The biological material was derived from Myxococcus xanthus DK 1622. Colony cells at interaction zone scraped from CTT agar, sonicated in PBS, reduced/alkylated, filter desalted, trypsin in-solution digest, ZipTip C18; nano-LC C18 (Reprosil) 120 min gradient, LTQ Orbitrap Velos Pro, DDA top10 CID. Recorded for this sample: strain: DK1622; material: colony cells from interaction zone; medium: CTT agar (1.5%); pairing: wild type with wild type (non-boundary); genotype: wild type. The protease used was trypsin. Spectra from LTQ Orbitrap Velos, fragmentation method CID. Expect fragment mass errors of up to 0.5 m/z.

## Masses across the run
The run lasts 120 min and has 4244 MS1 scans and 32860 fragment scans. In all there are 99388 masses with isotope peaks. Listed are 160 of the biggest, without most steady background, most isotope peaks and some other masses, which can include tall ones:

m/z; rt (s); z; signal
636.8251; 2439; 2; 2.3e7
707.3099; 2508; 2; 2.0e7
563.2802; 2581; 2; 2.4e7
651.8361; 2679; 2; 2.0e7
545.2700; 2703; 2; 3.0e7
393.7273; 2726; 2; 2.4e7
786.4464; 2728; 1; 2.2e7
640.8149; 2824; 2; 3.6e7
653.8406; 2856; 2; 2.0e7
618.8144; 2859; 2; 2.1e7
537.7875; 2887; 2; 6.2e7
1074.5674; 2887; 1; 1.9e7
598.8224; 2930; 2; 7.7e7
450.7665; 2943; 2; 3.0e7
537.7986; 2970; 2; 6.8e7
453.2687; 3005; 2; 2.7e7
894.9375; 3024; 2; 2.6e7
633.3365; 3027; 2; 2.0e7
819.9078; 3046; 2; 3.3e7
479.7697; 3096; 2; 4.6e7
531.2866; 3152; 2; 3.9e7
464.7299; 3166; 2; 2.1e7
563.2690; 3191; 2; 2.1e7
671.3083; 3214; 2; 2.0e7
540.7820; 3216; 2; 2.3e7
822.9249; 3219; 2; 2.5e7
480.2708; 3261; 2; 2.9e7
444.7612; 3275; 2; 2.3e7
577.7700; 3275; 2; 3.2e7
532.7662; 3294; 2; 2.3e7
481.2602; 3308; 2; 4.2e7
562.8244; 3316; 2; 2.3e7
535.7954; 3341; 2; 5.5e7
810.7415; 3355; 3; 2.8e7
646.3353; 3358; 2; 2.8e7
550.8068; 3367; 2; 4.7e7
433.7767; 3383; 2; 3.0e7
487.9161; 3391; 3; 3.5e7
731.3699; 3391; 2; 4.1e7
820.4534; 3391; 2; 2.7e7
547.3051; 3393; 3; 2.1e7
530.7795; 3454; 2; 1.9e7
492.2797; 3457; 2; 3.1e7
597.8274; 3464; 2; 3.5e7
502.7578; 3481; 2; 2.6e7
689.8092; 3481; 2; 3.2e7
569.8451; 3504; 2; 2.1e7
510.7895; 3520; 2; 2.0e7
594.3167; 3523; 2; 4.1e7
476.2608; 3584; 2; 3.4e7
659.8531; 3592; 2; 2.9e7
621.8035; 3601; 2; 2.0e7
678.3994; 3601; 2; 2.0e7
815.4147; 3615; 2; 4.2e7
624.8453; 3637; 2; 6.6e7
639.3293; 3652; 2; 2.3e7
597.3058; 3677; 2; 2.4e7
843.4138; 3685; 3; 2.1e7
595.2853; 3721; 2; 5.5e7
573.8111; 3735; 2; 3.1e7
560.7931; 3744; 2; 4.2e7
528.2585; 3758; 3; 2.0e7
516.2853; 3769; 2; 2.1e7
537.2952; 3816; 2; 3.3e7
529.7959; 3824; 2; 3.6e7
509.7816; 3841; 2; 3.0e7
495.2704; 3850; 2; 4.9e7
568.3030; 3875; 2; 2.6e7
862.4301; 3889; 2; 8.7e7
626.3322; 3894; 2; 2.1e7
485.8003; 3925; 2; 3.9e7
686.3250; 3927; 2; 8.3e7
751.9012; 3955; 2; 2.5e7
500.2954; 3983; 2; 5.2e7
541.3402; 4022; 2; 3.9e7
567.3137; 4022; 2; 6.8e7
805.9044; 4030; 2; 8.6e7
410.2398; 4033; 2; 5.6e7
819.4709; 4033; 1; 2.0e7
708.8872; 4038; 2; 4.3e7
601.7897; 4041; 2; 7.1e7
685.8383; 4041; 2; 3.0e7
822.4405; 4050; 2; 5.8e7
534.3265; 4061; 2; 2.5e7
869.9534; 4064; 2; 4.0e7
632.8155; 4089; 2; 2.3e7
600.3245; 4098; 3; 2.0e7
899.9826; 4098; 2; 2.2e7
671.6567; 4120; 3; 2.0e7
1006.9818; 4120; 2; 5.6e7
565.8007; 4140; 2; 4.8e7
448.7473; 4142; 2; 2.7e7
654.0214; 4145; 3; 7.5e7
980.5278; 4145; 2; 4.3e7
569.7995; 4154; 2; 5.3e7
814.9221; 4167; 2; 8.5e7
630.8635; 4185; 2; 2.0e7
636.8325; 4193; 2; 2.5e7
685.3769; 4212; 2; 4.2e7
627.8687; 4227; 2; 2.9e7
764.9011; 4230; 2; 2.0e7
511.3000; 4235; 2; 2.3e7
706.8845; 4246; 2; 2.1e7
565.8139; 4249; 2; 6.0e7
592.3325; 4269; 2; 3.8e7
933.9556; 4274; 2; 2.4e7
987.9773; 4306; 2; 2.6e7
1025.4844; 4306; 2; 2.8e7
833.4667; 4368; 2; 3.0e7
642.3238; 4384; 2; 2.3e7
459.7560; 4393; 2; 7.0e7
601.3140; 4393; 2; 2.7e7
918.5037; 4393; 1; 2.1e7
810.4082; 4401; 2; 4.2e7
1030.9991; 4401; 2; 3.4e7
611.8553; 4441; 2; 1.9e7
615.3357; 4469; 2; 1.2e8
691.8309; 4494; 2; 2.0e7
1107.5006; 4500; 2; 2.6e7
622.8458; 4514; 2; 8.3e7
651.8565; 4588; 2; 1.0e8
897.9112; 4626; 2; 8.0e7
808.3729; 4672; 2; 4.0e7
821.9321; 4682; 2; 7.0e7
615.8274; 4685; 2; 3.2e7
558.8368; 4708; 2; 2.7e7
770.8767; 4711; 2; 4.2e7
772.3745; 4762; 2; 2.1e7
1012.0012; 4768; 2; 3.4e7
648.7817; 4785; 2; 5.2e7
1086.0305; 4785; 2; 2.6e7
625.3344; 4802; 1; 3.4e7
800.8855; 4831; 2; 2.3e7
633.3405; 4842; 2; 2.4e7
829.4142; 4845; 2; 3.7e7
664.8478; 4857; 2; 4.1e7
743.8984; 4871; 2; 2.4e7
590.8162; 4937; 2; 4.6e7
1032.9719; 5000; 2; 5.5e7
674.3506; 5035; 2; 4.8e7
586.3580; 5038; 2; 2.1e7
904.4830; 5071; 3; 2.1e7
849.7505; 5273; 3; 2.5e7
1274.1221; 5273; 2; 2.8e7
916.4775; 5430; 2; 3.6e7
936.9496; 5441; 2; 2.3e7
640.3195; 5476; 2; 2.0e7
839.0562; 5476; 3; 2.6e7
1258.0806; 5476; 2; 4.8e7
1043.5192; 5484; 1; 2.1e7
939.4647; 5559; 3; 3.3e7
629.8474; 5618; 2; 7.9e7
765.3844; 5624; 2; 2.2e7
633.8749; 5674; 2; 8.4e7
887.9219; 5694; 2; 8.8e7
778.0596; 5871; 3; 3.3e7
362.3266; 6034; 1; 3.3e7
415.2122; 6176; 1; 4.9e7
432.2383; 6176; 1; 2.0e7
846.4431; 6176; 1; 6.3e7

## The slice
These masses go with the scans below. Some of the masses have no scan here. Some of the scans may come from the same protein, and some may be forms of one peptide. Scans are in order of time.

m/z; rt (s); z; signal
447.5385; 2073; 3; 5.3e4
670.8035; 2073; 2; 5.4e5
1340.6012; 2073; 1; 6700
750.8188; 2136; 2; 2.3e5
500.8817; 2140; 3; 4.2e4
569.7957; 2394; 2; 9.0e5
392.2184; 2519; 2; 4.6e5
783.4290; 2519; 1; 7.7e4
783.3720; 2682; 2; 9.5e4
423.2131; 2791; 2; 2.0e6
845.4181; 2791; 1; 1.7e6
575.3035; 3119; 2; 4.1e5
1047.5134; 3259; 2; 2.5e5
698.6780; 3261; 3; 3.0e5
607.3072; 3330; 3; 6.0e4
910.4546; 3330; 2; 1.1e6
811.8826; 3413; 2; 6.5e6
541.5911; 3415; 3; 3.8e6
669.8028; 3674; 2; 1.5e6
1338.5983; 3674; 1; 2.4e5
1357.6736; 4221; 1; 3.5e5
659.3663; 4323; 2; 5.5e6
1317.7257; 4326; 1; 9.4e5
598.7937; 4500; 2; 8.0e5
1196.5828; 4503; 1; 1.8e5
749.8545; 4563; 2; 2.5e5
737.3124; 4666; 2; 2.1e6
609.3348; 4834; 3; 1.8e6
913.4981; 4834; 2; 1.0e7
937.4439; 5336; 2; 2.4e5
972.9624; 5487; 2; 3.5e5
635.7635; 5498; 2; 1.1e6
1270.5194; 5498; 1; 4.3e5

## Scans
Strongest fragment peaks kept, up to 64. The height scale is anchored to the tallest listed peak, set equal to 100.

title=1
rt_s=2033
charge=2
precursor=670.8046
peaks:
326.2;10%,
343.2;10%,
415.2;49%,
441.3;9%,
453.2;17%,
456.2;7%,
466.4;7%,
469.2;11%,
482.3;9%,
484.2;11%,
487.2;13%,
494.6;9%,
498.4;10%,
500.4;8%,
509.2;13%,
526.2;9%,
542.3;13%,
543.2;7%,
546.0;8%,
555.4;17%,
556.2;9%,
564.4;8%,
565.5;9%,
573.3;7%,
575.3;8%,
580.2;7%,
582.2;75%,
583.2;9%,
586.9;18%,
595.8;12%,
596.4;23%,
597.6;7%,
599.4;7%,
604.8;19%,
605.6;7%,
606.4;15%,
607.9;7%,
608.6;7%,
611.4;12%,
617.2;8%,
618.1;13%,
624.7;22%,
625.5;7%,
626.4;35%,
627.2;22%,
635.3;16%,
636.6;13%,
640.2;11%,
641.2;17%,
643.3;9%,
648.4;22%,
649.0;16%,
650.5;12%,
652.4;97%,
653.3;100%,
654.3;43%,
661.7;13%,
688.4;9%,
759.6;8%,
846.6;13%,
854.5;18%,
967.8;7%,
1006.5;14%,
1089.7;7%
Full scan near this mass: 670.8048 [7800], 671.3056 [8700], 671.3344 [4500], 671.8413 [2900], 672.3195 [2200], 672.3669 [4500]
What it could be:
- HHVISNASC(cam)TTN (very strong)
Assigned peaks:
ion	m/z
b4-H2O	469.2
b4	487.2
y5	582.2
y5 M+1	583.2
y6-H2O	635.3
y6	653.3
y6 M+1	654.3
parent-H2O++	661.7
b6	688.4
b7	759.6
b8	846.6
y8	854.5
b9	1006.5
b10-H2O	1089.7

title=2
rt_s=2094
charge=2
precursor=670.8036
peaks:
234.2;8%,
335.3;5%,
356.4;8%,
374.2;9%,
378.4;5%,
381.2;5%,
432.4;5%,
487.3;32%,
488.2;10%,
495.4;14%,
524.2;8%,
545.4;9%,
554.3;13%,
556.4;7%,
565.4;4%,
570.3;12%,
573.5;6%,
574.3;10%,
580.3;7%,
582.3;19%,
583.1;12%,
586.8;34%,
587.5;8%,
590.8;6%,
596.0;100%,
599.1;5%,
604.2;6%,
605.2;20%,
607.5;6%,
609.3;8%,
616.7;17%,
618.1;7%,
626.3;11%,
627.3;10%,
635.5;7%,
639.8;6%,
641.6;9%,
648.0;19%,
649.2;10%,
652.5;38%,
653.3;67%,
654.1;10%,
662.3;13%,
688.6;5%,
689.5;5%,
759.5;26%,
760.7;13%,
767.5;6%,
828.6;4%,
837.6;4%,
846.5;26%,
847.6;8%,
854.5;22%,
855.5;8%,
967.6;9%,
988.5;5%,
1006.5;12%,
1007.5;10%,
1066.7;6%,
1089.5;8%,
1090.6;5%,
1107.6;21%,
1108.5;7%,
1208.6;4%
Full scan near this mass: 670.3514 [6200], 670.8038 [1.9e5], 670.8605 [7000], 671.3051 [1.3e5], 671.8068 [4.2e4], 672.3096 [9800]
Same precursor as scan 1. Shared peaks include that scan's b4, b7, b8, b9, y5, y6 and y8.
What it could be:
- HHVISNASC(cam)TTN (very strong)
Assigned peaks:
ion	m/z
y2	234.2
y3	335.3
b3-H2O	356.4
b3	374.2
b4	487.3
b4 M+1	488.2
b10++	554.3
b5-H2O	556.4
b5	574.3
y5	582.3
b11-H2O++	596.0
y6	653.3
y6 M+1	654.1
b7	759.5
b7 M+1	760.7
y7	767.5
b8-H2O	828.6
b8	846.5
b8 M+1	847.6
y8	854.5
y8 M+1	855.5
b9-H2O	988.5
b9	1006.5
b9 M+1	1007.5
b10-H2O	1089.5
b10	1107.6
b10 M+1	1108.5
b11	1208.6

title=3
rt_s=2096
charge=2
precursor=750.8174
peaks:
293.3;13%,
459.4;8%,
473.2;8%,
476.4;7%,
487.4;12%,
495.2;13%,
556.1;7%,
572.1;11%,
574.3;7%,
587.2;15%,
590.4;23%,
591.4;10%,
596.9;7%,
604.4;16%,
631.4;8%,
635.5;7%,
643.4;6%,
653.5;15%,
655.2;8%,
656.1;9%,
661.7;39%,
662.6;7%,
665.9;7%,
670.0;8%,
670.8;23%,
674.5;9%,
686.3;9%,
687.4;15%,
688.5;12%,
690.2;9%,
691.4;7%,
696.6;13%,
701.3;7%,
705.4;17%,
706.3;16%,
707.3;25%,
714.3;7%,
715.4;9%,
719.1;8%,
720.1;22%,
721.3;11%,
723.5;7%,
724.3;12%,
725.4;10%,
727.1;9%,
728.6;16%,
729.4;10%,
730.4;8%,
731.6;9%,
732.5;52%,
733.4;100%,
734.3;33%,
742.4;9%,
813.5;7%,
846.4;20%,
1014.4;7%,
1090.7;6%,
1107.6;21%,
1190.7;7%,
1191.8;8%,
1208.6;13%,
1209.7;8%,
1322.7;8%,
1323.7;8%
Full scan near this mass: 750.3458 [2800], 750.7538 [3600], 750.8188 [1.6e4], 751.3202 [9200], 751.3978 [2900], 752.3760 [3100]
Relative to scan 1, this peptide measures about 160.03 Da heavier. The peaks in common include scan 1's b4 and b8. Shifted by that mass: scan 1's y6 to 813.5 (y7 here), y8 to 1014.4 (y9 here).
What it could be:
- HHVISNASC(cam)TTNC(cam) (very strong)
Assigned peaks:
ion	m/z
y2	293.3
a4	459.4
b4	487.4
y4	495.2
b5	574.3
y5	655.2
b12++	661.7
y6-H2O	724.3
y7	813.5
b8	846.4
y9	1014.4
b10-NH3	1090.7
b10	1107.6
b11-H2O	1190.7
b11	1208.6
b12	1322.7

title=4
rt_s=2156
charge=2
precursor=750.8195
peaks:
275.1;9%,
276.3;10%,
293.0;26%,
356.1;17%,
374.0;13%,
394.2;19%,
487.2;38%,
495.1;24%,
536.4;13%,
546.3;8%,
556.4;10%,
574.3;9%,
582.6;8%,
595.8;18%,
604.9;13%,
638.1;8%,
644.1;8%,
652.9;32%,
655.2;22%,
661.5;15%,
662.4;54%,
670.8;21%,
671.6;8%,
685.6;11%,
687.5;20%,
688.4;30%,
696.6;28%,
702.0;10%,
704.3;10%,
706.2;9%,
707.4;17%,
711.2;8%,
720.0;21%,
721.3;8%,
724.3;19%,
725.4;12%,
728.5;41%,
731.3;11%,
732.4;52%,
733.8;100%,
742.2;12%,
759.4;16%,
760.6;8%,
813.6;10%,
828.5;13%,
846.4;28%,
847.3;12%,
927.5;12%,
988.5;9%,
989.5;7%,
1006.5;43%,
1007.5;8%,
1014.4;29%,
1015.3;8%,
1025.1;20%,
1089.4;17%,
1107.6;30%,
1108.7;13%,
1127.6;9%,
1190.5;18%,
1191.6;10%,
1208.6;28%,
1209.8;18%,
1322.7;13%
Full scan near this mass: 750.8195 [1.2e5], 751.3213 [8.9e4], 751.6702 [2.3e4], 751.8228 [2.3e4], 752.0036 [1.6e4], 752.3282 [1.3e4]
The same precursor as scan 3. Recurring here: scan 3's b8, b10, b11, b12, y2, y4, y5 and y9.
What it could be:
- HHVISNASC(cam)TTNC(cam) (very strong)
Assigned peaks:
ion	m/z
b2	275.1
y2	293.0
b3-H2O	356.1
y3	394.2
b4	487.2
y4	495.1
a5	546.3
b5-H2O	556.4
b5	574.3
y5-NH3	638.1
y5	655.2
b6	688.4
b7	759.4
b7 M+1	760.6
b8	846.4
b8 M+1	847.3
b9-H2O	988.5
b9	1006.5
b9 M+1	1007.5
y9	1014.4
y9 M+1	1015.3
b10-H2O	1089.4
b10	1107.6
b10 M+1	1108.7
b11-H2O	1190.5
b11-H2O M+1	1191.6
b11	1208.6
b11 M+1	1209.8
b12	1322.7

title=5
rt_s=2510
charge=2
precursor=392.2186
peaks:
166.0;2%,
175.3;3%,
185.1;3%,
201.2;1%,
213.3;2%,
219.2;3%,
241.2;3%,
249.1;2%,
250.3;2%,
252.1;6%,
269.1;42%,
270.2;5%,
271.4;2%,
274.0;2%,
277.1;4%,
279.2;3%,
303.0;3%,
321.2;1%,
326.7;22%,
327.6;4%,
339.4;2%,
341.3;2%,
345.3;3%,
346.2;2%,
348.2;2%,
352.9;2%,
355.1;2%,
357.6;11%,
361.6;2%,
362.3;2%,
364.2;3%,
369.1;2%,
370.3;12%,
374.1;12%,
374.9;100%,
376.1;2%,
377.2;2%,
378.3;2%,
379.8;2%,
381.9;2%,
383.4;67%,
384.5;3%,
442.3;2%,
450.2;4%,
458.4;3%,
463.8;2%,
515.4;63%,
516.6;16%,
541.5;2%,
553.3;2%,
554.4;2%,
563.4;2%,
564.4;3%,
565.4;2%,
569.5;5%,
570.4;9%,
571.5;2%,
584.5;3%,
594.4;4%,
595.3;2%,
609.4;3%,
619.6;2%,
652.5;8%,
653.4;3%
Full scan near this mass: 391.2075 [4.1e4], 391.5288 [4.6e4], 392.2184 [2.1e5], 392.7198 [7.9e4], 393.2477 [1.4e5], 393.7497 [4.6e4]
What it could be:
- MHGLAVR (very strong)
Assigned peaks:
ion	m/z
y1	175.3
a2	241.2
b2	269.1
y6++	326.7
y3	345.3
parent-H2O++	383.4
y4	458.4
y5	515.4
y5 M+1	516.6
b6	609.4
y6	652.5
y6 M+1	653.4

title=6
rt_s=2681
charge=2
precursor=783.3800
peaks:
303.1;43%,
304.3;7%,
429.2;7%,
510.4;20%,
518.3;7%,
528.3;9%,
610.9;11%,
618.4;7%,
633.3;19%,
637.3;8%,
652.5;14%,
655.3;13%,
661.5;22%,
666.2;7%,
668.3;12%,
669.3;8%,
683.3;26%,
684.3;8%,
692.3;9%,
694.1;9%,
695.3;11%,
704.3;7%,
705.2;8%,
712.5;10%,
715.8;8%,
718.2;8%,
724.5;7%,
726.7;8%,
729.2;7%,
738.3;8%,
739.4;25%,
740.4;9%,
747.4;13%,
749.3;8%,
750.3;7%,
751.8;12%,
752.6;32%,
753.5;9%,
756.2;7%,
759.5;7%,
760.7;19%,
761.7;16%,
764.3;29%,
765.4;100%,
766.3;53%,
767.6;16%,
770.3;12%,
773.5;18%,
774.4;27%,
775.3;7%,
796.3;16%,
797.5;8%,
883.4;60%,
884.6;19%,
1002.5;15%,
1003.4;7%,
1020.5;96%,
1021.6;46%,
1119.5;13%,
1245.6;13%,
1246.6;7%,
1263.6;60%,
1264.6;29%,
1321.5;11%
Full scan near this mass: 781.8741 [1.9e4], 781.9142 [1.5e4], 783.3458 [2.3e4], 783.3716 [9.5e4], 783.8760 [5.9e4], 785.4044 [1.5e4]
What it could be:
- LMTTVHSYTNDQR (very strong)
Assigned peaks:
ion	m/z
y2	303.1
b4-H2O	429.2
a5	518.3
b5-H2O	528.3
y10++	610.9
y5	633.3
y11++	661.5
b6	683.3
b6 M+1	684.3
b7	770.3
parent-H2O++	774.4
y6	796.3
y7	883.4
y8-H2O	1002.5
y8	1020.5
y8 M+1	1021.6
y9	1119.5
b11-H2O	1245.6
b11	1263.6
b11 M+1	1264.6
y11	1321.5

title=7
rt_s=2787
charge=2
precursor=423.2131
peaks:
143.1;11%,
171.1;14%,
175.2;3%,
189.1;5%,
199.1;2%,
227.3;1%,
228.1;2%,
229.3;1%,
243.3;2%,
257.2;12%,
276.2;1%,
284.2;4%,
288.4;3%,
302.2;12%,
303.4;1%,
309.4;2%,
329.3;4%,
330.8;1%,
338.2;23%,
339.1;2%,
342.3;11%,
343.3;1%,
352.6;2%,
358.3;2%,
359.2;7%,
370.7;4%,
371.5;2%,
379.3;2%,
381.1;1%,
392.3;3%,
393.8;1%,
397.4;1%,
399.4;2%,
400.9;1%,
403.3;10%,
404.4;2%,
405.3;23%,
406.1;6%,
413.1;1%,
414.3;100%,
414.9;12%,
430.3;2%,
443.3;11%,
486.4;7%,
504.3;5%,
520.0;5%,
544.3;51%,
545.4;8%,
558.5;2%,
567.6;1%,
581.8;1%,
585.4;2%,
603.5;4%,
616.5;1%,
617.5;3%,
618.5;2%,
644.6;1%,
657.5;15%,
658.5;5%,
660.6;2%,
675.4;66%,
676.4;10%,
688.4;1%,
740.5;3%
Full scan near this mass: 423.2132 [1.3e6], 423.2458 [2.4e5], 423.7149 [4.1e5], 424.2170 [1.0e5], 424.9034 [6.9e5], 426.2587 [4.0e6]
What it could be:
- GLMTTVHS (very strong)
Assigned peaks:
ion	m/z
a2	143.1
b2	171.1
y2	243.3
b3-H2O	284.2
b3	302.2
y6++	338.2
y3	342.3
b4	403.3
b4 M+1	404.4
parent-H2O++	414.3
y4	443.3
b5-H2O	486.4
b5	504.3
y5	544.3
y5 M+1	545.4
b6-H2O	585.4
y6	675.4
y6 M+1	676.4
b7	740.5

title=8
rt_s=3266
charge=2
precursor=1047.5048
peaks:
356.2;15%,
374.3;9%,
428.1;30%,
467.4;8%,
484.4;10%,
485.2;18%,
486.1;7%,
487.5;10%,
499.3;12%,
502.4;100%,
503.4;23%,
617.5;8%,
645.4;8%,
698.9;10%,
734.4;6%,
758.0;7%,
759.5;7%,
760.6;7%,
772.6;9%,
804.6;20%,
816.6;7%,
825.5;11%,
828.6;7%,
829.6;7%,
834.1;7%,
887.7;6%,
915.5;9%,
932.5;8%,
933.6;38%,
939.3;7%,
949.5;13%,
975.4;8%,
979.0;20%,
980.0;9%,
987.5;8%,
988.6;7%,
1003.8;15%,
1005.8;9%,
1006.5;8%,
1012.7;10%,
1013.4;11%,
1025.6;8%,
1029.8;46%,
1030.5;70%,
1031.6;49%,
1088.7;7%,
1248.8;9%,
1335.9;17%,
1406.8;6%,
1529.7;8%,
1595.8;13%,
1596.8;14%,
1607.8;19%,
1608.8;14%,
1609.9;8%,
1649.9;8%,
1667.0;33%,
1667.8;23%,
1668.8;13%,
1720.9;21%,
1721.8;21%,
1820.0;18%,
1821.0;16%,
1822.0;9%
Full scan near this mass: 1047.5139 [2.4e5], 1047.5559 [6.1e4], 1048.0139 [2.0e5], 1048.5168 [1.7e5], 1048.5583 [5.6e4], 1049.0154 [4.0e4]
Relative to scan 4, the neutral mass is about 593.37 Da heavier. The peaks in common include that scan's b4 and b7. Shifted by that mass: that scan's y3 to 987.5 (y9 here), y4 to 1088.7 (y10 here), y5 to 1248.8 (y11 here), y9 to 1607.8 (y15 here).
What it could be:
- HHVISNASC(cam)TTNC(cam)LAPIAK (strong)
Assigned peaks:
ion	m/z
b3-H2O	356.2
b3	374.3
y4	428.1
b4	487.5
y5	499.3
b7	759.5
y7	772.6
y15++	804.6
b8-H2O	828.6
b8-NH3	829.6
b15++	834.1
y18++	979.0
y9	987.5
y10	1088.7
y11	1248.8
y12	1335.9
y13	1406.8
b14	1595.8
b14 M+1	1596.8
y15	1607.8
y15 M+1	1608.8
b15-NH3	1649.9
b15	1667.0
y16	1720.9
y16 M+1	1721.8
y17	1820.0
y17 M+1	1821.0

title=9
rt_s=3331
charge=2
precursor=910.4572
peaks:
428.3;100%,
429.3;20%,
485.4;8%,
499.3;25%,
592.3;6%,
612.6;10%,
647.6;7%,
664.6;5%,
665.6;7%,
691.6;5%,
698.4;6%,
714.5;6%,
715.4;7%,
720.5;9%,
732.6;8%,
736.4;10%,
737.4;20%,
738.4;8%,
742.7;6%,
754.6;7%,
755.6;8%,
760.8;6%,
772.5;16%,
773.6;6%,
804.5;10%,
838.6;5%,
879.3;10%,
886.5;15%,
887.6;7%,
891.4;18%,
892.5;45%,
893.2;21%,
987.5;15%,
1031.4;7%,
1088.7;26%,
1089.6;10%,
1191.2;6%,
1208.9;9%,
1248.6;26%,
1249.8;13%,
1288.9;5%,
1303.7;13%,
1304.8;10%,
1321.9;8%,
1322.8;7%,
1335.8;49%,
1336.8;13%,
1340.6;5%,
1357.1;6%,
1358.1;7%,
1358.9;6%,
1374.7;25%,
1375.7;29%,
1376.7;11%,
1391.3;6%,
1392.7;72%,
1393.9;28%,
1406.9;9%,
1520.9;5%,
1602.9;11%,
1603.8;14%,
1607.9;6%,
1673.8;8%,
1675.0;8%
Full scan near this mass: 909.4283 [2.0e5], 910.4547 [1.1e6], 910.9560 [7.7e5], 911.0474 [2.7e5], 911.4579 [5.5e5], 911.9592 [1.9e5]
Relative to scan 8, the neutral mass is about 274.10 Da lighter. Shared peaks include that scan's y5, y7, y9, y10, y11, y12, y15 and y15++. Shifted by that mass: scan 8's b15 to 1392.7 (b13 here).
What it could be:
- VISNASC(cam)TTNC(cam)LAPIAK (very strong)
Assigned peaks:
ion	m/z
y4	428.3
y4 M+1	429.3
y5	499.3
y6	612.6
b7-H2O	714.5
b7-NH3	715.4
b7	732.6
y14++	760.8
y7	772.5
y7 M+1	773.6
y15++	804.5
y8	886.5
y8 M+1	887.6
y9	987.5
b10-NH3	1031.4
y10	1088.7
y10 M+1	1089.6
y11	1248.6
y11 M+1	1249.8
y12	1335.8
y12 M+1	1336.8
b13-H2O	1374.7
b13-NH3	1375.7
b13-NH3 M+1	1376.7
b13	1392.7
b15	1602.9
y15	1607.9
b16	1673.8
b16 M+1	1675.0

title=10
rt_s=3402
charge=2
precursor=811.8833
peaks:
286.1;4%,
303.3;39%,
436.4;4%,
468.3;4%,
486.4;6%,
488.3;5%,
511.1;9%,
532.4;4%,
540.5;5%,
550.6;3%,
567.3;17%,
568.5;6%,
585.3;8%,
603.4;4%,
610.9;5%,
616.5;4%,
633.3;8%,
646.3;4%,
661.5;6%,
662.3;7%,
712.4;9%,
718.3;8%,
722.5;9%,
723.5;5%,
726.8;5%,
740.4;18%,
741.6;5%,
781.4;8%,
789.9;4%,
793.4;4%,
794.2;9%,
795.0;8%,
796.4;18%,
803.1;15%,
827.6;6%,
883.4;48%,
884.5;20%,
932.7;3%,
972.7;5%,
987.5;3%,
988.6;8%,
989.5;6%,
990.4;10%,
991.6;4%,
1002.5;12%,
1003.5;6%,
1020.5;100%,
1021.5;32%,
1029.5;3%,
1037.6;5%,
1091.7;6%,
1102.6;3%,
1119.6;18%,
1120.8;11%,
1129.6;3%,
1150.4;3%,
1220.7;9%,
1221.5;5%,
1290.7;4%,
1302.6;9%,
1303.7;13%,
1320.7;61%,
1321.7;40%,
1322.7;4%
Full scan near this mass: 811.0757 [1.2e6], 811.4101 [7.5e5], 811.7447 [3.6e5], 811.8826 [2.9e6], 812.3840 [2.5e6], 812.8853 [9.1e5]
Relative to scan 6, the neutral mass is about 57.01 Da heavier. The peaks in common include that scan's y2, y5, y6, y7, y8, y9, y10++ and y11. Shifted by that mass: that scan's b6 to 740.4 (b7 here), b7 to 827.6 (b8 here), b11 to 1320.7 (b12 here).
What it could be:
- GLMTTVHSYTNDQR (very strong)
Assigned peaks:
ion	m/z
y2-NH3	286.1
y2	303.3
b5-H2O	486.4
y8++	511.1
y4	532.4
b6-H2O	585.3
b6	603.4
y10++	610.9
y5	633.3
a7	712.4
b7-H2O	722.5
b7-H2O M+1	723.5
b7	740.4
b7 M+1	741.6
y6	796.4
parent-H2O++	803.1
b8	827.6
y7	883.4
y7 M+1	884.5
b9	990.4
b9 M+1	991.6
y8-H2O	1002.5
y8	1020.5
y8 M+1	1021.5
b10	1091.7
y9-NH3	1102.6
y9	1119.6
y10	1220.7
y10 M+1	1221.5
b12-H2O	1302.6
y11-H2O or b12-NH3	1303.7
b12	1320.7
y11	1321.7
y11 M+1	1322.7

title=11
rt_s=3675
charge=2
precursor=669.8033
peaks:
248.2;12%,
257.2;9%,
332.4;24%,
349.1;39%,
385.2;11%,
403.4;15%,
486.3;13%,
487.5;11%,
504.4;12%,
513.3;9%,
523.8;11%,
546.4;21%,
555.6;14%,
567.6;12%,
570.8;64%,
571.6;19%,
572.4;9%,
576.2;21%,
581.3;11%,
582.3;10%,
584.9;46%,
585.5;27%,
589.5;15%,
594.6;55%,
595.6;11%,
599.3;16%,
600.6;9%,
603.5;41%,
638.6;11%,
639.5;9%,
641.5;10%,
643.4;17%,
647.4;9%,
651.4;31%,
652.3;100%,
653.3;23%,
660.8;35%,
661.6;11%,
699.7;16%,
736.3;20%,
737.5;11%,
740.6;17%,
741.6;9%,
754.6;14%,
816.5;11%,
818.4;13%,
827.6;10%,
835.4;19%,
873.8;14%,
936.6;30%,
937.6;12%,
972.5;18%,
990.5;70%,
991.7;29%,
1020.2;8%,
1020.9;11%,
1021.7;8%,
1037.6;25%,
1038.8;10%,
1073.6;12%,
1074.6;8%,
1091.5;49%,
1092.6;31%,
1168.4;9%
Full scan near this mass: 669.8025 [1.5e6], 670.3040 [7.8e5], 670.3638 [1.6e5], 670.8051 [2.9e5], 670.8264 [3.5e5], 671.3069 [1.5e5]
Against scan 10, this peptide measures about 284.16 Da lighter. The peaks in common include scan 10's b8, b9 and b10. Shifted by that mass: scan 10's y4 to 248.2 (y2 here), y5 to 349.1 (y3 here), y7 to 599.3 (y5 here), y8 to 736.3 (y6 here), y9 to 835.4 (y7 here).
What it could be:
- GLMTTVHSYTND (very strong)
Assigned peaks:
ion	m/z
y2	248.2
y3	349.1
b4-H2O	385.2
b4	403.4
b5-H2O	486.3
b5	504.4
y5-H2O	581.3
y10++	584.9
y5	599.3
b6 or b11++	603.5
y11++	641.5
parent-H2O++	660.8
y6	736.3
y7-NH3	818.4
b8	827.6
y7	835.4
y8	936.6
y8 M+1	937.6
b9-H2O	972.5
b9	990.5
y9	1037.6
y9 M+1	1038.8
b10-H2O	1073.6
b10-H2O M+1	1074.6
b10	1091.5
b10 M+1	1092.6
y10	1168.4

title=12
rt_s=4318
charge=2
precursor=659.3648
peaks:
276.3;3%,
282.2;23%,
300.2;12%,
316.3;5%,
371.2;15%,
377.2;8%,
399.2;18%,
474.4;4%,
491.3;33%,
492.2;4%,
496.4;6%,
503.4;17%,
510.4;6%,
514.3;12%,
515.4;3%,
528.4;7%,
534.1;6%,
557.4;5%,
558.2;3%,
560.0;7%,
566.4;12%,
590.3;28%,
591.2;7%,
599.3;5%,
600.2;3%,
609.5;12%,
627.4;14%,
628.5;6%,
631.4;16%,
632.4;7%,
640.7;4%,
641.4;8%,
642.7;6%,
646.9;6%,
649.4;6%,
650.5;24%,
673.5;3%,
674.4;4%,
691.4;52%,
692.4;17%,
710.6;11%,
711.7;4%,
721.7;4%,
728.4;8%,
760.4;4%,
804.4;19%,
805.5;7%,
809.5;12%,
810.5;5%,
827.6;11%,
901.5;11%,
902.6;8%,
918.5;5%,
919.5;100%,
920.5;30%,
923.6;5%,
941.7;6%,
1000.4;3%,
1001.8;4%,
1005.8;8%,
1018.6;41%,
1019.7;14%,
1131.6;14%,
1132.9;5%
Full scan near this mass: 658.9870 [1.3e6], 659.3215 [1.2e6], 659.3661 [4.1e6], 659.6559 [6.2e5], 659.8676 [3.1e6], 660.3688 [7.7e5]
What it could be:
- VSLVDLTVNTEK (very strong)
Assigned peaks:
ion	m/z
y2	276.3
b3-H2O	282.2
b3	300.2
a4	371.2
y3	377.2
b4	399.2
y4	491.3
y4 M+1	492.2
b5	514.3
b5 M+1	515.4
y10++	566.4
y5	590.3
y5 M+1	591.2
a6	599.3
b6	627.4
b6 M+1	628.5
parent-H2O++	650.5
y6-H2O	673.5
y6-NH3	674.4
y6	691.4
y6 M+1	692.4
b7	728.4
y7	804.4
y7 M+1	805.5
b8-H2O	809.5
b8-H2O M+1	810.5
b8	827.6
y8-H2O	901.5
y8-H2O M+1	902.6
y8	919.5
y8 M+1	920.5
b9-H2O	923.6
b9	941.7
y9	1018.6
y9 M+1	1019.7
y10	1131.6

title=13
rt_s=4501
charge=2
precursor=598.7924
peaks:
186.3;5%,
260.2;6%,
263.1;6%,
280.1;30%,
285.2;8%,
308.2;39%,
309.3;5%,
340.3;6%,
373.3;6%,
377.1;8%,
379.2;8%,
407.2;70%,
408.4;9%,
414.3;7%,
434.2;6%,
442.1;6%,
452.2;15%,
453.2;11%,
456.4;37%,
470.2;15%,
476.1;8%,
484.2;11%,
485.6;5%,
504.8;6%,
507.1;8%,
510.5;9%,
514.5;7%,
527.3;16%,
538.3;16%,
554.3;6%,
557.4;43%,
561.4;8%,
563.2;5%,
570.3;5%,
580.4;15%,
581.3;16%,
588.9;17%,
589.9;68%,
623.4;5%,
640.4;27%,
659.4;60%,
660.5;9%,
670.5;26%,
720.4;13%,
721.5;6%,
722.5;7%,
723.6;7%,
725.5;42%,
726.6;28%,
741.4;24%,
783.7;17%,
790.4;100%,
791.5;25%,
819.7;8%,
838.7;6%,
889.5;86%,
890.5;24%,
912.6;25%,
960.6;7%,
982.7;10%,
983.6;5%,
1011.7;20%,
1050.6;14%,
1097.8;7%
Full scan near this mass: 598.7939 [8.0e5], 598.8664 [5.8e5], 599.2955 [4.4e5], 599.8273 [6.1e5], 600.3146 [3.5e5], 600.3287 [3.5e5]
What it could be:
- C(cam)FVMGDNLLK (very strong)
Assigned peaks:
ion	m/z
y2	260.2
a2	280.1
b2	308.2
y3	373.3
a3	379.2
b3	407.2
b4	538.3
parent-H2O++	589.9
y6	659.4
y6 M+1	660.5
y7	790.4
y7 M+1	791.5
y8	889.5
y8 M+1	890.5
b9	1050.6

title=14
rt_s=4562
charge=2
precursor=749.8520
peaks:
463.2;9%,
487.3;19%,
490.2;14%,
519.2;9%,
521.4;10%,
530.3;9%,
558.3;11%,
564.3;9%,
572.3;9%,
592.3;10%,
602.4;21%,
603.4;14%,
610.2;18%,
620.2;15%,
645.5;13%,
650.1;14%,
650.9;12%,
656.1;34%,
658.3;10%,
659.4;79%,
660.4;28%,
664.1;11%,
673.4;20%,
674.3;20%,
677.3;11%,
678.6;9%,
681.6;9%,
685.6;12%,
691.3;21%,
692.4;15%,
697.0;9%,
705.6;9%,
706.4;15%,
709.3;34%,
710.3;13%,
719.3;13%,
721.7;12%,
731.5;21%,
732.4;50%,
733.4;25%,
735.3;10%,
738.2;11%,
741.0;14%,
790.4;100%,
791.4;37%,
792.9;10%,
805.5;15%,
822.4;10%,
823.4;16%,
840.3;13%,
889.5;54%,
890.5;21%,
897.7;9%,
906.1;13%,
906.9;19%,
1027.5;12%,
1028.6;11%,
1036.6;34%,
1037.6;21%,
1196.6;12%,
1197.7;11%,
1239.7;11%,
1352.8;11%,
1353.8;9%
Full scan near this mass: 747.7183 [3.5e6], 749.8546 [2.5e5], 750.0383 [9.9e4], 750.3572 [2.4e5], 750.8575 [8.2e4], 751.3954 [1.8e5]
Relative to scan 13, this peptide measures about 302.12 Da heavier. The peaks in common include scan 13's y6, y7 and y8. Moved by the same mass: scan 13's b2 to 610.2 (b5 here), b3 to 709.3 (b6 here), b4 to 840.3 (b7 here).
What it could be:
- STNC(cam)FVMGDNLLK (very strong)
Assigned peaks:
ion	m/z
b4	463.2
y4	487.3
b5-H2O	592.3
y5	602.4
b5	610.2
y11++	656.1
y6	659.4
y6 M+1	660.4
b6-H2O	691.3
y12++	706.4
b6	709.3
b6 M+1	710.3
parent-H2O++	741.0
y7	790.4
y7 M+1	791.4
b7-H2O	822.4
b7	840.3
y8	889.5
y8 M+1	890.5
y9	1036.6
y9 M+1	1037.6
y10	1196.6
y10 M+1	1197.7
b11	1239.7

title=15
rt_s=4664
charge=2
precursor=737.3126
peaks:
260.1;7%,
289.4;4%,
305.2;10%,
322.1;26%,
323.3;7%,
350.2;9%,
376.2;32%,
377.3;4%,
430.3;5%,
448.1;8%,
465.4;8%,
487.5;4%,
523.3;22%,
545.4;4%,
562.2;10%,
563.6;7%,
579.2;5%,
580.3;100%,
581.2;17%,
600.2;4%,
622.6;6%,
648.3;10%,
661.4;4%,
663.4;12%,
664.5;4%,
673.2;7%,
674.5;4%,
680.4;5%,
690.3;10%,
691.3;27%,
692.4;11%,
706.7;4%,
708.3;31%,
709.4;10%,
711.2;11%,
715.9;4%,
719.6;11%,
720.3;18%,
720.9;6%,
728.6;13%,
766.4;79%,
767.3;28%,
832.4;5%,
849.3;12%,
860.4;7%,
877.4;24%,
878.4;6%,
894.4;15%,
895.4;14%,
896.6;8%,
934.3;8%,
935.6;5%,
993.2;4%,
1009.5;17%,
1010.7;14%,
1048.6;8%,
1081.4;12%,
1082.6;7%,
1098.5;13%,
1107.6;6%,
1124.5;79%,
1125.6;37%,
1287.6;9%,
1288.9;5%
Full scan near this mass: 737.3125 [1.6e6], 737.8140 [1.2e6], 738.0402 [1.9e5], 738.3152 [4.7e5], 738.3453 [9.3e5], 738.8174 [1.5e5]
What it could be:
- WYDNEWGFSNR (very strong)
Assigned peaks:
ion	m/z
a2	322.1
b2	350.2
y3	376.2
y3 M+1	377.3
y4	523.3
b4-NH3	562.2
b4	579.2
y5	580.3
y5 M+1	581.2
b5-H2O	690.3
b5-NH3	691.3
b5-NH3 M+1	692.4
b5	708.3
b5 M+1	709.4
parent-H2O++	728.6
y6	766.4
y6 M+1	767.3
y7-H2O or b6-NH3	877.4
b6	894.4
y7	895.4
y7 M+1	896.6
b7-NH3	934.3
y8	1009.5
b8-NH3	1081.4
b8	1098.5
y9-NH3	1107.6
y9	1124.5
y9 M+1	1125.6
y10	1287.6

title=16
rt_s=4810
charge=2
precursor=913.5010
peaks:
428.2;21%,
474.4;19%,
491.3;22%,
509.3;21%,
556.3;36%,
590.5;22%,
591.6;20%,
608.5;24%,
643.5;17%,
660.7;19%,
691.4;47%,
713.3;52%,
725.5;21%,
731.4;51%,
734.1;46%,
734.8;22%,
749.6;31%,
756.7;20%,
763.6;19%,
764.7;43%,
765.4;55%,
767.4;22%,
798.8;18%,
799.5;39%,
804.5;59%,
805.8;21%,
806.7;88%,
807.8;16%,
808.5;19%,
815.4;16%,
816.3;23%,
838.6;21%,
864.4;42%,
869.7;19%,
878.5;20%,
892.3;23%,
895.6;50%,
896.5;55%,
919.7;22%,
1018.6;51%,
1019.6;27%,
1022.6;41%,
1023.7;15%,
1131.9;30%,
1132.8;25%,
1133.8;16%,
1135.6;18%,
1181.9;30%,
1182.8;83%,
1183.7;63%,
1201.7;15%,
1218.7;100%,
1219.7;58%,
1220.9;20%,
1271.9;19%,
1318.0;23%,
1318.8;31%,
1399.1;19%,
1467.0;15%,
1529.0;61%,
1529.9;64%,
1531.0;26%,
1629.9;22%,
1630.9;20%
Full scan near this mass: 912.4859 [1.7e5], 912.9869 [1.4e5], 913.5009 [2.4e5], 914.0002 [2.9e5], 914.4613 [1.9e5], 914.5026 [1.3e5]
Compared with scan 12, this peptide measures about 508.27 Da heavier. Recurring here: that scan's y6, y7, y9 and y10. Moved by the same mass: scan 12's b3 to 808.5 (b8 here), b5 to 1022.6 (b10 here), b6 to 1135.6 (b11 here).
What it could be:
- VPTPNVSLVDLTVNTEK (very strong)
Assigned peaks:
ion	m/z
y4-NH3	474.4
y4 or b5-H2O	491.3
b5	509.3
b6-H2O or y5	590.5
b6	608.5
y6	691.4
y7	804.5
b8	808.5
y15++	815.4
y16++	864.4
y9	1018.6
y9 M+1	1019.6
b10	1022.6
b10 M+1	1023.7
y10	1131.9
y10 M+1	1132.8
b11	1135.6
y11-NH3	1201.7
y11	1218.7
y11 M+1	1219.7
y12 or b13-H2O	1318.0
b13-NH3	1318.8
y14	1529.0
y14 M+1	1529.9
y15	1629.9
y15 M+1	1630.9

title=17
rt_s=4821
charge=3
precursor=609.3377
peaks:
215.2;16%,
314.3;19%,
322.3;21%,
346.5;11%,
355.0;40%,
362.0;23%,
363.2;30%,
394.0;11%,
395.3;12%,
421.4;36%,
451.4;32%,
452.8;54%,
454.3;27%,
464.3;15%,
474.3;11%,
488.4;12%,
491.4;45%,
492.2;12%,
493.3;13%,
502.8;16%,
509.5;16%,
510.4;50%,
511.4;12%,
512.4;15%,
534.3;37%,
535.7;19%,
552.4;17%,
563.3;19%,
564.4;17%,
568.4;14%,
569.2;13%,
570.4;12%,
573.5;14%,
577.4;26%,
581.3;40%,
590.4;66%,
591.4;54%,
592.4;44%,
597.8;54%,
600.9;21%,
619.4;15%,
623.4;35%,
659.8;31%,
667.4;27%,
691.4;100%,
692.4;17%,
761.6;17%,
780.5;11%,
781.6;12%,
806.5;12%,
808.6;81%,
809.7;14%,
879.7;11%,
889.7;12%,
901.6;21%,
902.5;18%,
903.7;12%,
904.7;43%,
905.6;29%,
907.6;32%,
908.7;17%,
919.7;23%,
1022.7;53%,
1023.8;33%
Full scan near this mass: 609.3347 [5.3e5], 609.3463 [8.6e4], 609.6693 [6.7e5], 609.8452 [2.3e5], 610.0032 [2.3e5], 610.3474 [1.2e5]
Same neutral mass as scan 16, in a different charge state and at about the same time. The peaks in common include that scan's b8, b10 and y6.
What it could be:
- VPTPNVSLVDLTVNTEK (very strong)
Assigned peaks:
ion	m/z
y6++	346.5
b4	395.3
b9++	454.3
y4-NH3	474.3
y4	491.4
y4 M+1	492.2
b11++	568.4
y5	590.4
a7	667.4
y6	691.4
y6 M+1	692.4
b8	808.6
b8 M+1	809.7
b9	907.6
b9 M+1	908.7
b10	1022.7
b10 M+1	1023.8

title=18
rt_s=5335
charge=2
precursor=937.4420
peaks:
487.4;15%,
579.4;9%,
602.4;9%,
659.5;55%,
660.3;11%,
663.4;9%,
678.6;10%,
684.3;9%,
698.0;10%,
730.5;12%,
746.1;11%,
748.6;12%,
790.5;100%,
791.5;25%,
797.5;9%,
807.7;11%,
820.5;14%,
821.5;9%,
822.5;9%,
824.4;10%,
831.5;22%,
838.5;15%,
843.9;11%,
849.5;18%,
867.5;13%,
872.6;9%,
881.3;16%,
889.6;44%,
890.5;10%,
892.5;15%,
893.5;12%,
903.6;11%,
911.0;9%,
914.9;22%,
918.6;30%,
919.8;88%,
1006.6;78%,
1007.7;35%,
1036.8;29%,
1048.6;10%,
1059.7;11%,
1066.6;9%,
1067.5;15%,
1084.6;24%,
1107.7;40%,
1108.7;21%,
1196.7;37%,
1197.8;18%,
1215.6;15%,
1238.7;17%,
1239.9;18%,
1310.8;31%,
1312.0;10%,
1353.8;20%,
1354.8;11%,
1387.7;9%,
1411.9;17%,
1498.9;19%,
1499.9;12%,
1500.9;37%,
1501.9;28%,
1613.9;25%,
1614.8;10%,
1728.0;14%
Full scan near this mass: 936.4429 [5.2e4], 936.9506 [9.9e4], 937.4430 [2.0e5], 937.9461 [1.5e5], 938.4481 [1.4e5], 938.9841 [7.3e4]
Relative to scan 14, the neutral mass is about 375.18 Da heavier. The peaks in common include scan 14's y4, y5, y6, y7, y8, y9 and y10. Moved by the same mass: scan 14's b4 to 838.5 (b7 here), b6 to 1084.6 (b9 here), b7 to 1215.6 (b10 here).
What it could be:
- IFDSTNC(cam)FVMGDNLLK (very strong)
Assigned peaks:
ion	m/z
y4	487.4
y5	602.4
y6	659.5
b6	678.6
y7	790.5
y7 M+1	791.5
y14++	807.7
b7-H2O	820.5
b7	838.5
y8-NH3	872.6
y15++	881.3
y8	889.6
y8 M+1	890.5
y9	1036.8
b9-H2O	1066.6
b9-NH3	1067.5
b9	1084.6
y10	1196.7
y10 M+1	1197.8
b10	1215.6
y11	1310.8
b12	1387.7
y12	1411.9
y13	1498.9
y13 M+1	1499.9
y14	1613.9
b15	1728.0

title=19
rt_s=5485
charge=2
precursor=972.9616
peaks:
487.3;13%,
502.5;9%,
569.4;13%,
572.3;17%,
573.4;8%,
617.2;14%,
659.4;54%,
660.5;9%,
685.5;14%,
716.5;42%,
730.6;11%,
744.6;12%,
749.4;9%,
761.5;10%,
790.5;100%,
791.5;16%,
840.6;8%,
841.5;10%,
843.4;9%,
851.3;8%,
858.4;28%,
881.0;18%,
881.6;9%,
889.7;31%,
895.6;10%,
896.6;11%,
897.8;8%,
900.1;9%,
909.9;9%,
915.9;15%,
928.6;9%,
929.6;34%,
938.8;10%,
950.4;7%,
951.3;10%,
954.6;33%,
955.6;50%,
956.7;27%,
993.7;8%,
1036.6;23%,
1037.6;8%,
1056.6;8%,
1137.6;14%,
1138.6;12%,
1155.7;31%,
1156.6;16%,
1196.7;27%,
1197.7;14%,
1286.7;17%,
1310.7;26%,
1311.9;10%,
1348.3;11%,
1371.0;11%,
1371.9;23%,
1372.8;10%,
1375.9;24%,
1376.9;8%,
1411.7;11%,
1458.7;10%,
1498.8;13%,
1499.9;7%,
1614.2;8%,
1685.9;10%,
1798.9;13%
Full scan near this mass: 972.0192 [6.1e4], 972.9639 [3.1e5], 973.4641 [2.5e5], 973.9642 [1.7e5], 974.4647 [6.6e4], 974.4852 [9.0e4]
Against scan 18, this peptide measures about 71.04 Da heavier. Recurring here: that scan's y7, y8, y9, y10, y11, y12, y13 and y15++. Shifted by that mass: that scan's b6 to 749.4 (b7 here), b9 to 1155.7 (b10 here), b10 to 1286.7 (b11 here), b12 to 1458.7 (b13 here), b15 to 1798.9 (b16 here).
What it could be:
- AIFDSTNC(cam)FVMGDNLLK (very strong)
Assigned peaks:
ion	m/z
y4	487.3
y6	659.4
y6 M+1	660.5
b7	749.4
y7	790.5
y7 M+1	791.5
y15++	881.0
y8	889.7
y9	1036.6
y9 M+1	1037.6
b9	1056.6
b10-H2O	1137.6
b10	1155.7
b10 M+1	1156.6
y10	1196.7
y10 M+1	1197.7
b11	1286.7
y11	1310.7
y12	1411.7
b13	1458.7
y13	1498.8
y13 M+1	1499.9
b15	1685.9
b16	1798.9

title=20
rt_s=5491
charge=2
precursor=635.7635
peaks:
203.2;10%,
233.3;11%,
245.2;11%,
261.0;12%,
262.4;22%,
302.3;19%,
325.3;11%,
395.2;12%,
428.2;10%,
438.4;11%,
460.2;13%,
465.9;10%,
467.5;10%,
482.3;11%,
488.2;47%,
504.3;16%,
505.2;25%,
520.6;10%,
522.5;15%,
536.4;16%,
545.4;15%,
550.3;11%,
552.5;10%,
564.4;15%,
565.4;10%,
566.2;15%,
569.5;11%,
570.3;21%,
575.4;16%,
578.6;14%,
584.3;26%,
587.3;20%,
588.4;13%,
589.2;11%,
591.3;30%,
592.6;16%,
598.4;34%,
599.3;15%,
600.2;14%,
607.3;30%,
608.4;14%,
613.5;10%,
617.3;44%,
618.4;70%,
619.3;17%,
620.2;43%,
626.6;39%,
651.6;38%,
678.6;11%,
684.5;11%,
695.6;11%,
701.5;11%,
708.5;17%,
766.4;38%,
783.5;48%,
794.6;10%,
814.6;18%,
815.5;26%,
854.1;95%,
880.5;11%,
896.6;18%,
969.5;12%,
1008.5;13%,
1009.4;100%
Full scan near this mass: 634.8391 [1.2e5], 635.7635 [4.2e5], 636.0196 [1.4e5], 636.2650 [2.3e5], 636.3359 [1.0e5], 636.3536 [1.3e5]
What it could be:
- VMAWYDNEWG (very strong)
Assigned peaks:
ion	m/z
a2	203.2
y2	262.4
b3	302.3
b4	488.2
y4	505.2
y5	620.2
parent-H2O++	626.6
b5	651.6
b6	766.4
y6	783.5
b7	880.5
y7	969.5
b8	1009.4

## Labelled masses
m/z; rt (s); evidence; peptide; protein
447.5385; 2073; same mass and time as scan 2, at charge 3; HHVISNASC(cam)TTN; gapA
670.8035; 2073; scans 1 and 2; HHVISNASC(cam)TTN; gapA
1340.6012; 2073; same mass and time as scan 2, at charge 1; HHVISNASC(cam)TTN; gapA
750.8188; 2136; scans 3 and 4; HHVISNASC(cam)TTNC(cam); gapA
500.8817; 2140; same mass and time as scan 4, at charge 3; HHVISNASC(cam)TTNC(cam); gapA
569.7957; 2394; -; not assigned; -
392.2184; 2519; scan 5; MHGLAVR; gapA
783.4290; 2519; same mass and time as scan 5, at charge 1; MHGLAVR; gapA
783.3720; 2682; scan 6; LMTTVHSYTNDQR; gapA
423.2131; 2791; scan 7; GLMTTVHS; gapA
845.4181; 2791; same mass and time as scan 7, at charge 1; GLMTTVHS; gapA
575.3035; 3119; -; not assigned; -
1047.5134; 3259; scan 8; HHVISNASC(cam)TTNC(cam)LAPIAK; gapA
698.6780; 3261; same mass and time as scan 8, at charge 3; HHVISNASC(cam)TTNC(cam)LAPIAK; gapA
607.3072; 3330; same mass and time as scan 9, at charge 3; VISNASC(cam)TTNC(cam)LAPIAK; gapA
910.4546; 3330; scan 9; VISNASC(cam)TTNC(cam)LAPIAK; gapA
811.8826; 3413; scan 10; GLMTTVHSYTNDQR; gapA
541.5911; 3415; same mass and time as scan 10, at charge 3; GLMTTVHSYTNDQR; gapA
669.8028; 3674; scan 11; GLMTTVHSYTND; gapA
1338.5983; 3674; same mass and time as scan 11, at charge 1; GLMTTVHSYTND; gapA
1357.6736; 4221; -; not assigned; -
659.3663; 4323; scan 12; VSLVDLTVNTEK; gapA
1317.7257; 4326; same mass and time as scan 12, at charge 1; VSLVDLTVNTEK; gapA
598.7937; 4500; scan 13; C(cam)FVMGDNLLK; gapA
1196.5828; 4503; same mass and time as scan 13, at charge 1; C(cam)FVMGDNLLK; gapA
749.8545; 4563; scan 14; STNC(cam)FVMGDNLLK; gapA
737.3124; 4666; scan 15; WYDNEWGFSNR; gapA
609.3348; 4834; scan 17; VPTPNVSLVDLTVNTEK; gapA
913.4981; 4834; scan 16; VPTPNVSLVDLTVNTEK; gapA
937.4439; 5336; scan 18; IFDSTNC(cam)FVMGDNLLK; gapA
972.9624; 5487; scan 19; AIFDSTNC(cam)FVMGDNLLK; gapA
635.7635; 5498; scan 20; VMAWYDNEWG; gapA
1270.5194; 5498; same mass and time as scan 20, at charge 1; VMAWYDNEWG; gapA

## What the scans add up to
- Scans 1, 2, 3, 4, 5, 6, 7, 8, 9, 10, 11, 12, 13, 14, 15, 16, 17, 18, 19 and 20: 17 peptides of Glyceraldehyde-3-phosphate dehydrogenase (gapA, Q1D8J1). These scans cover residues 145-163, 174-187, 228-251 and 293-323 of its 336 residues.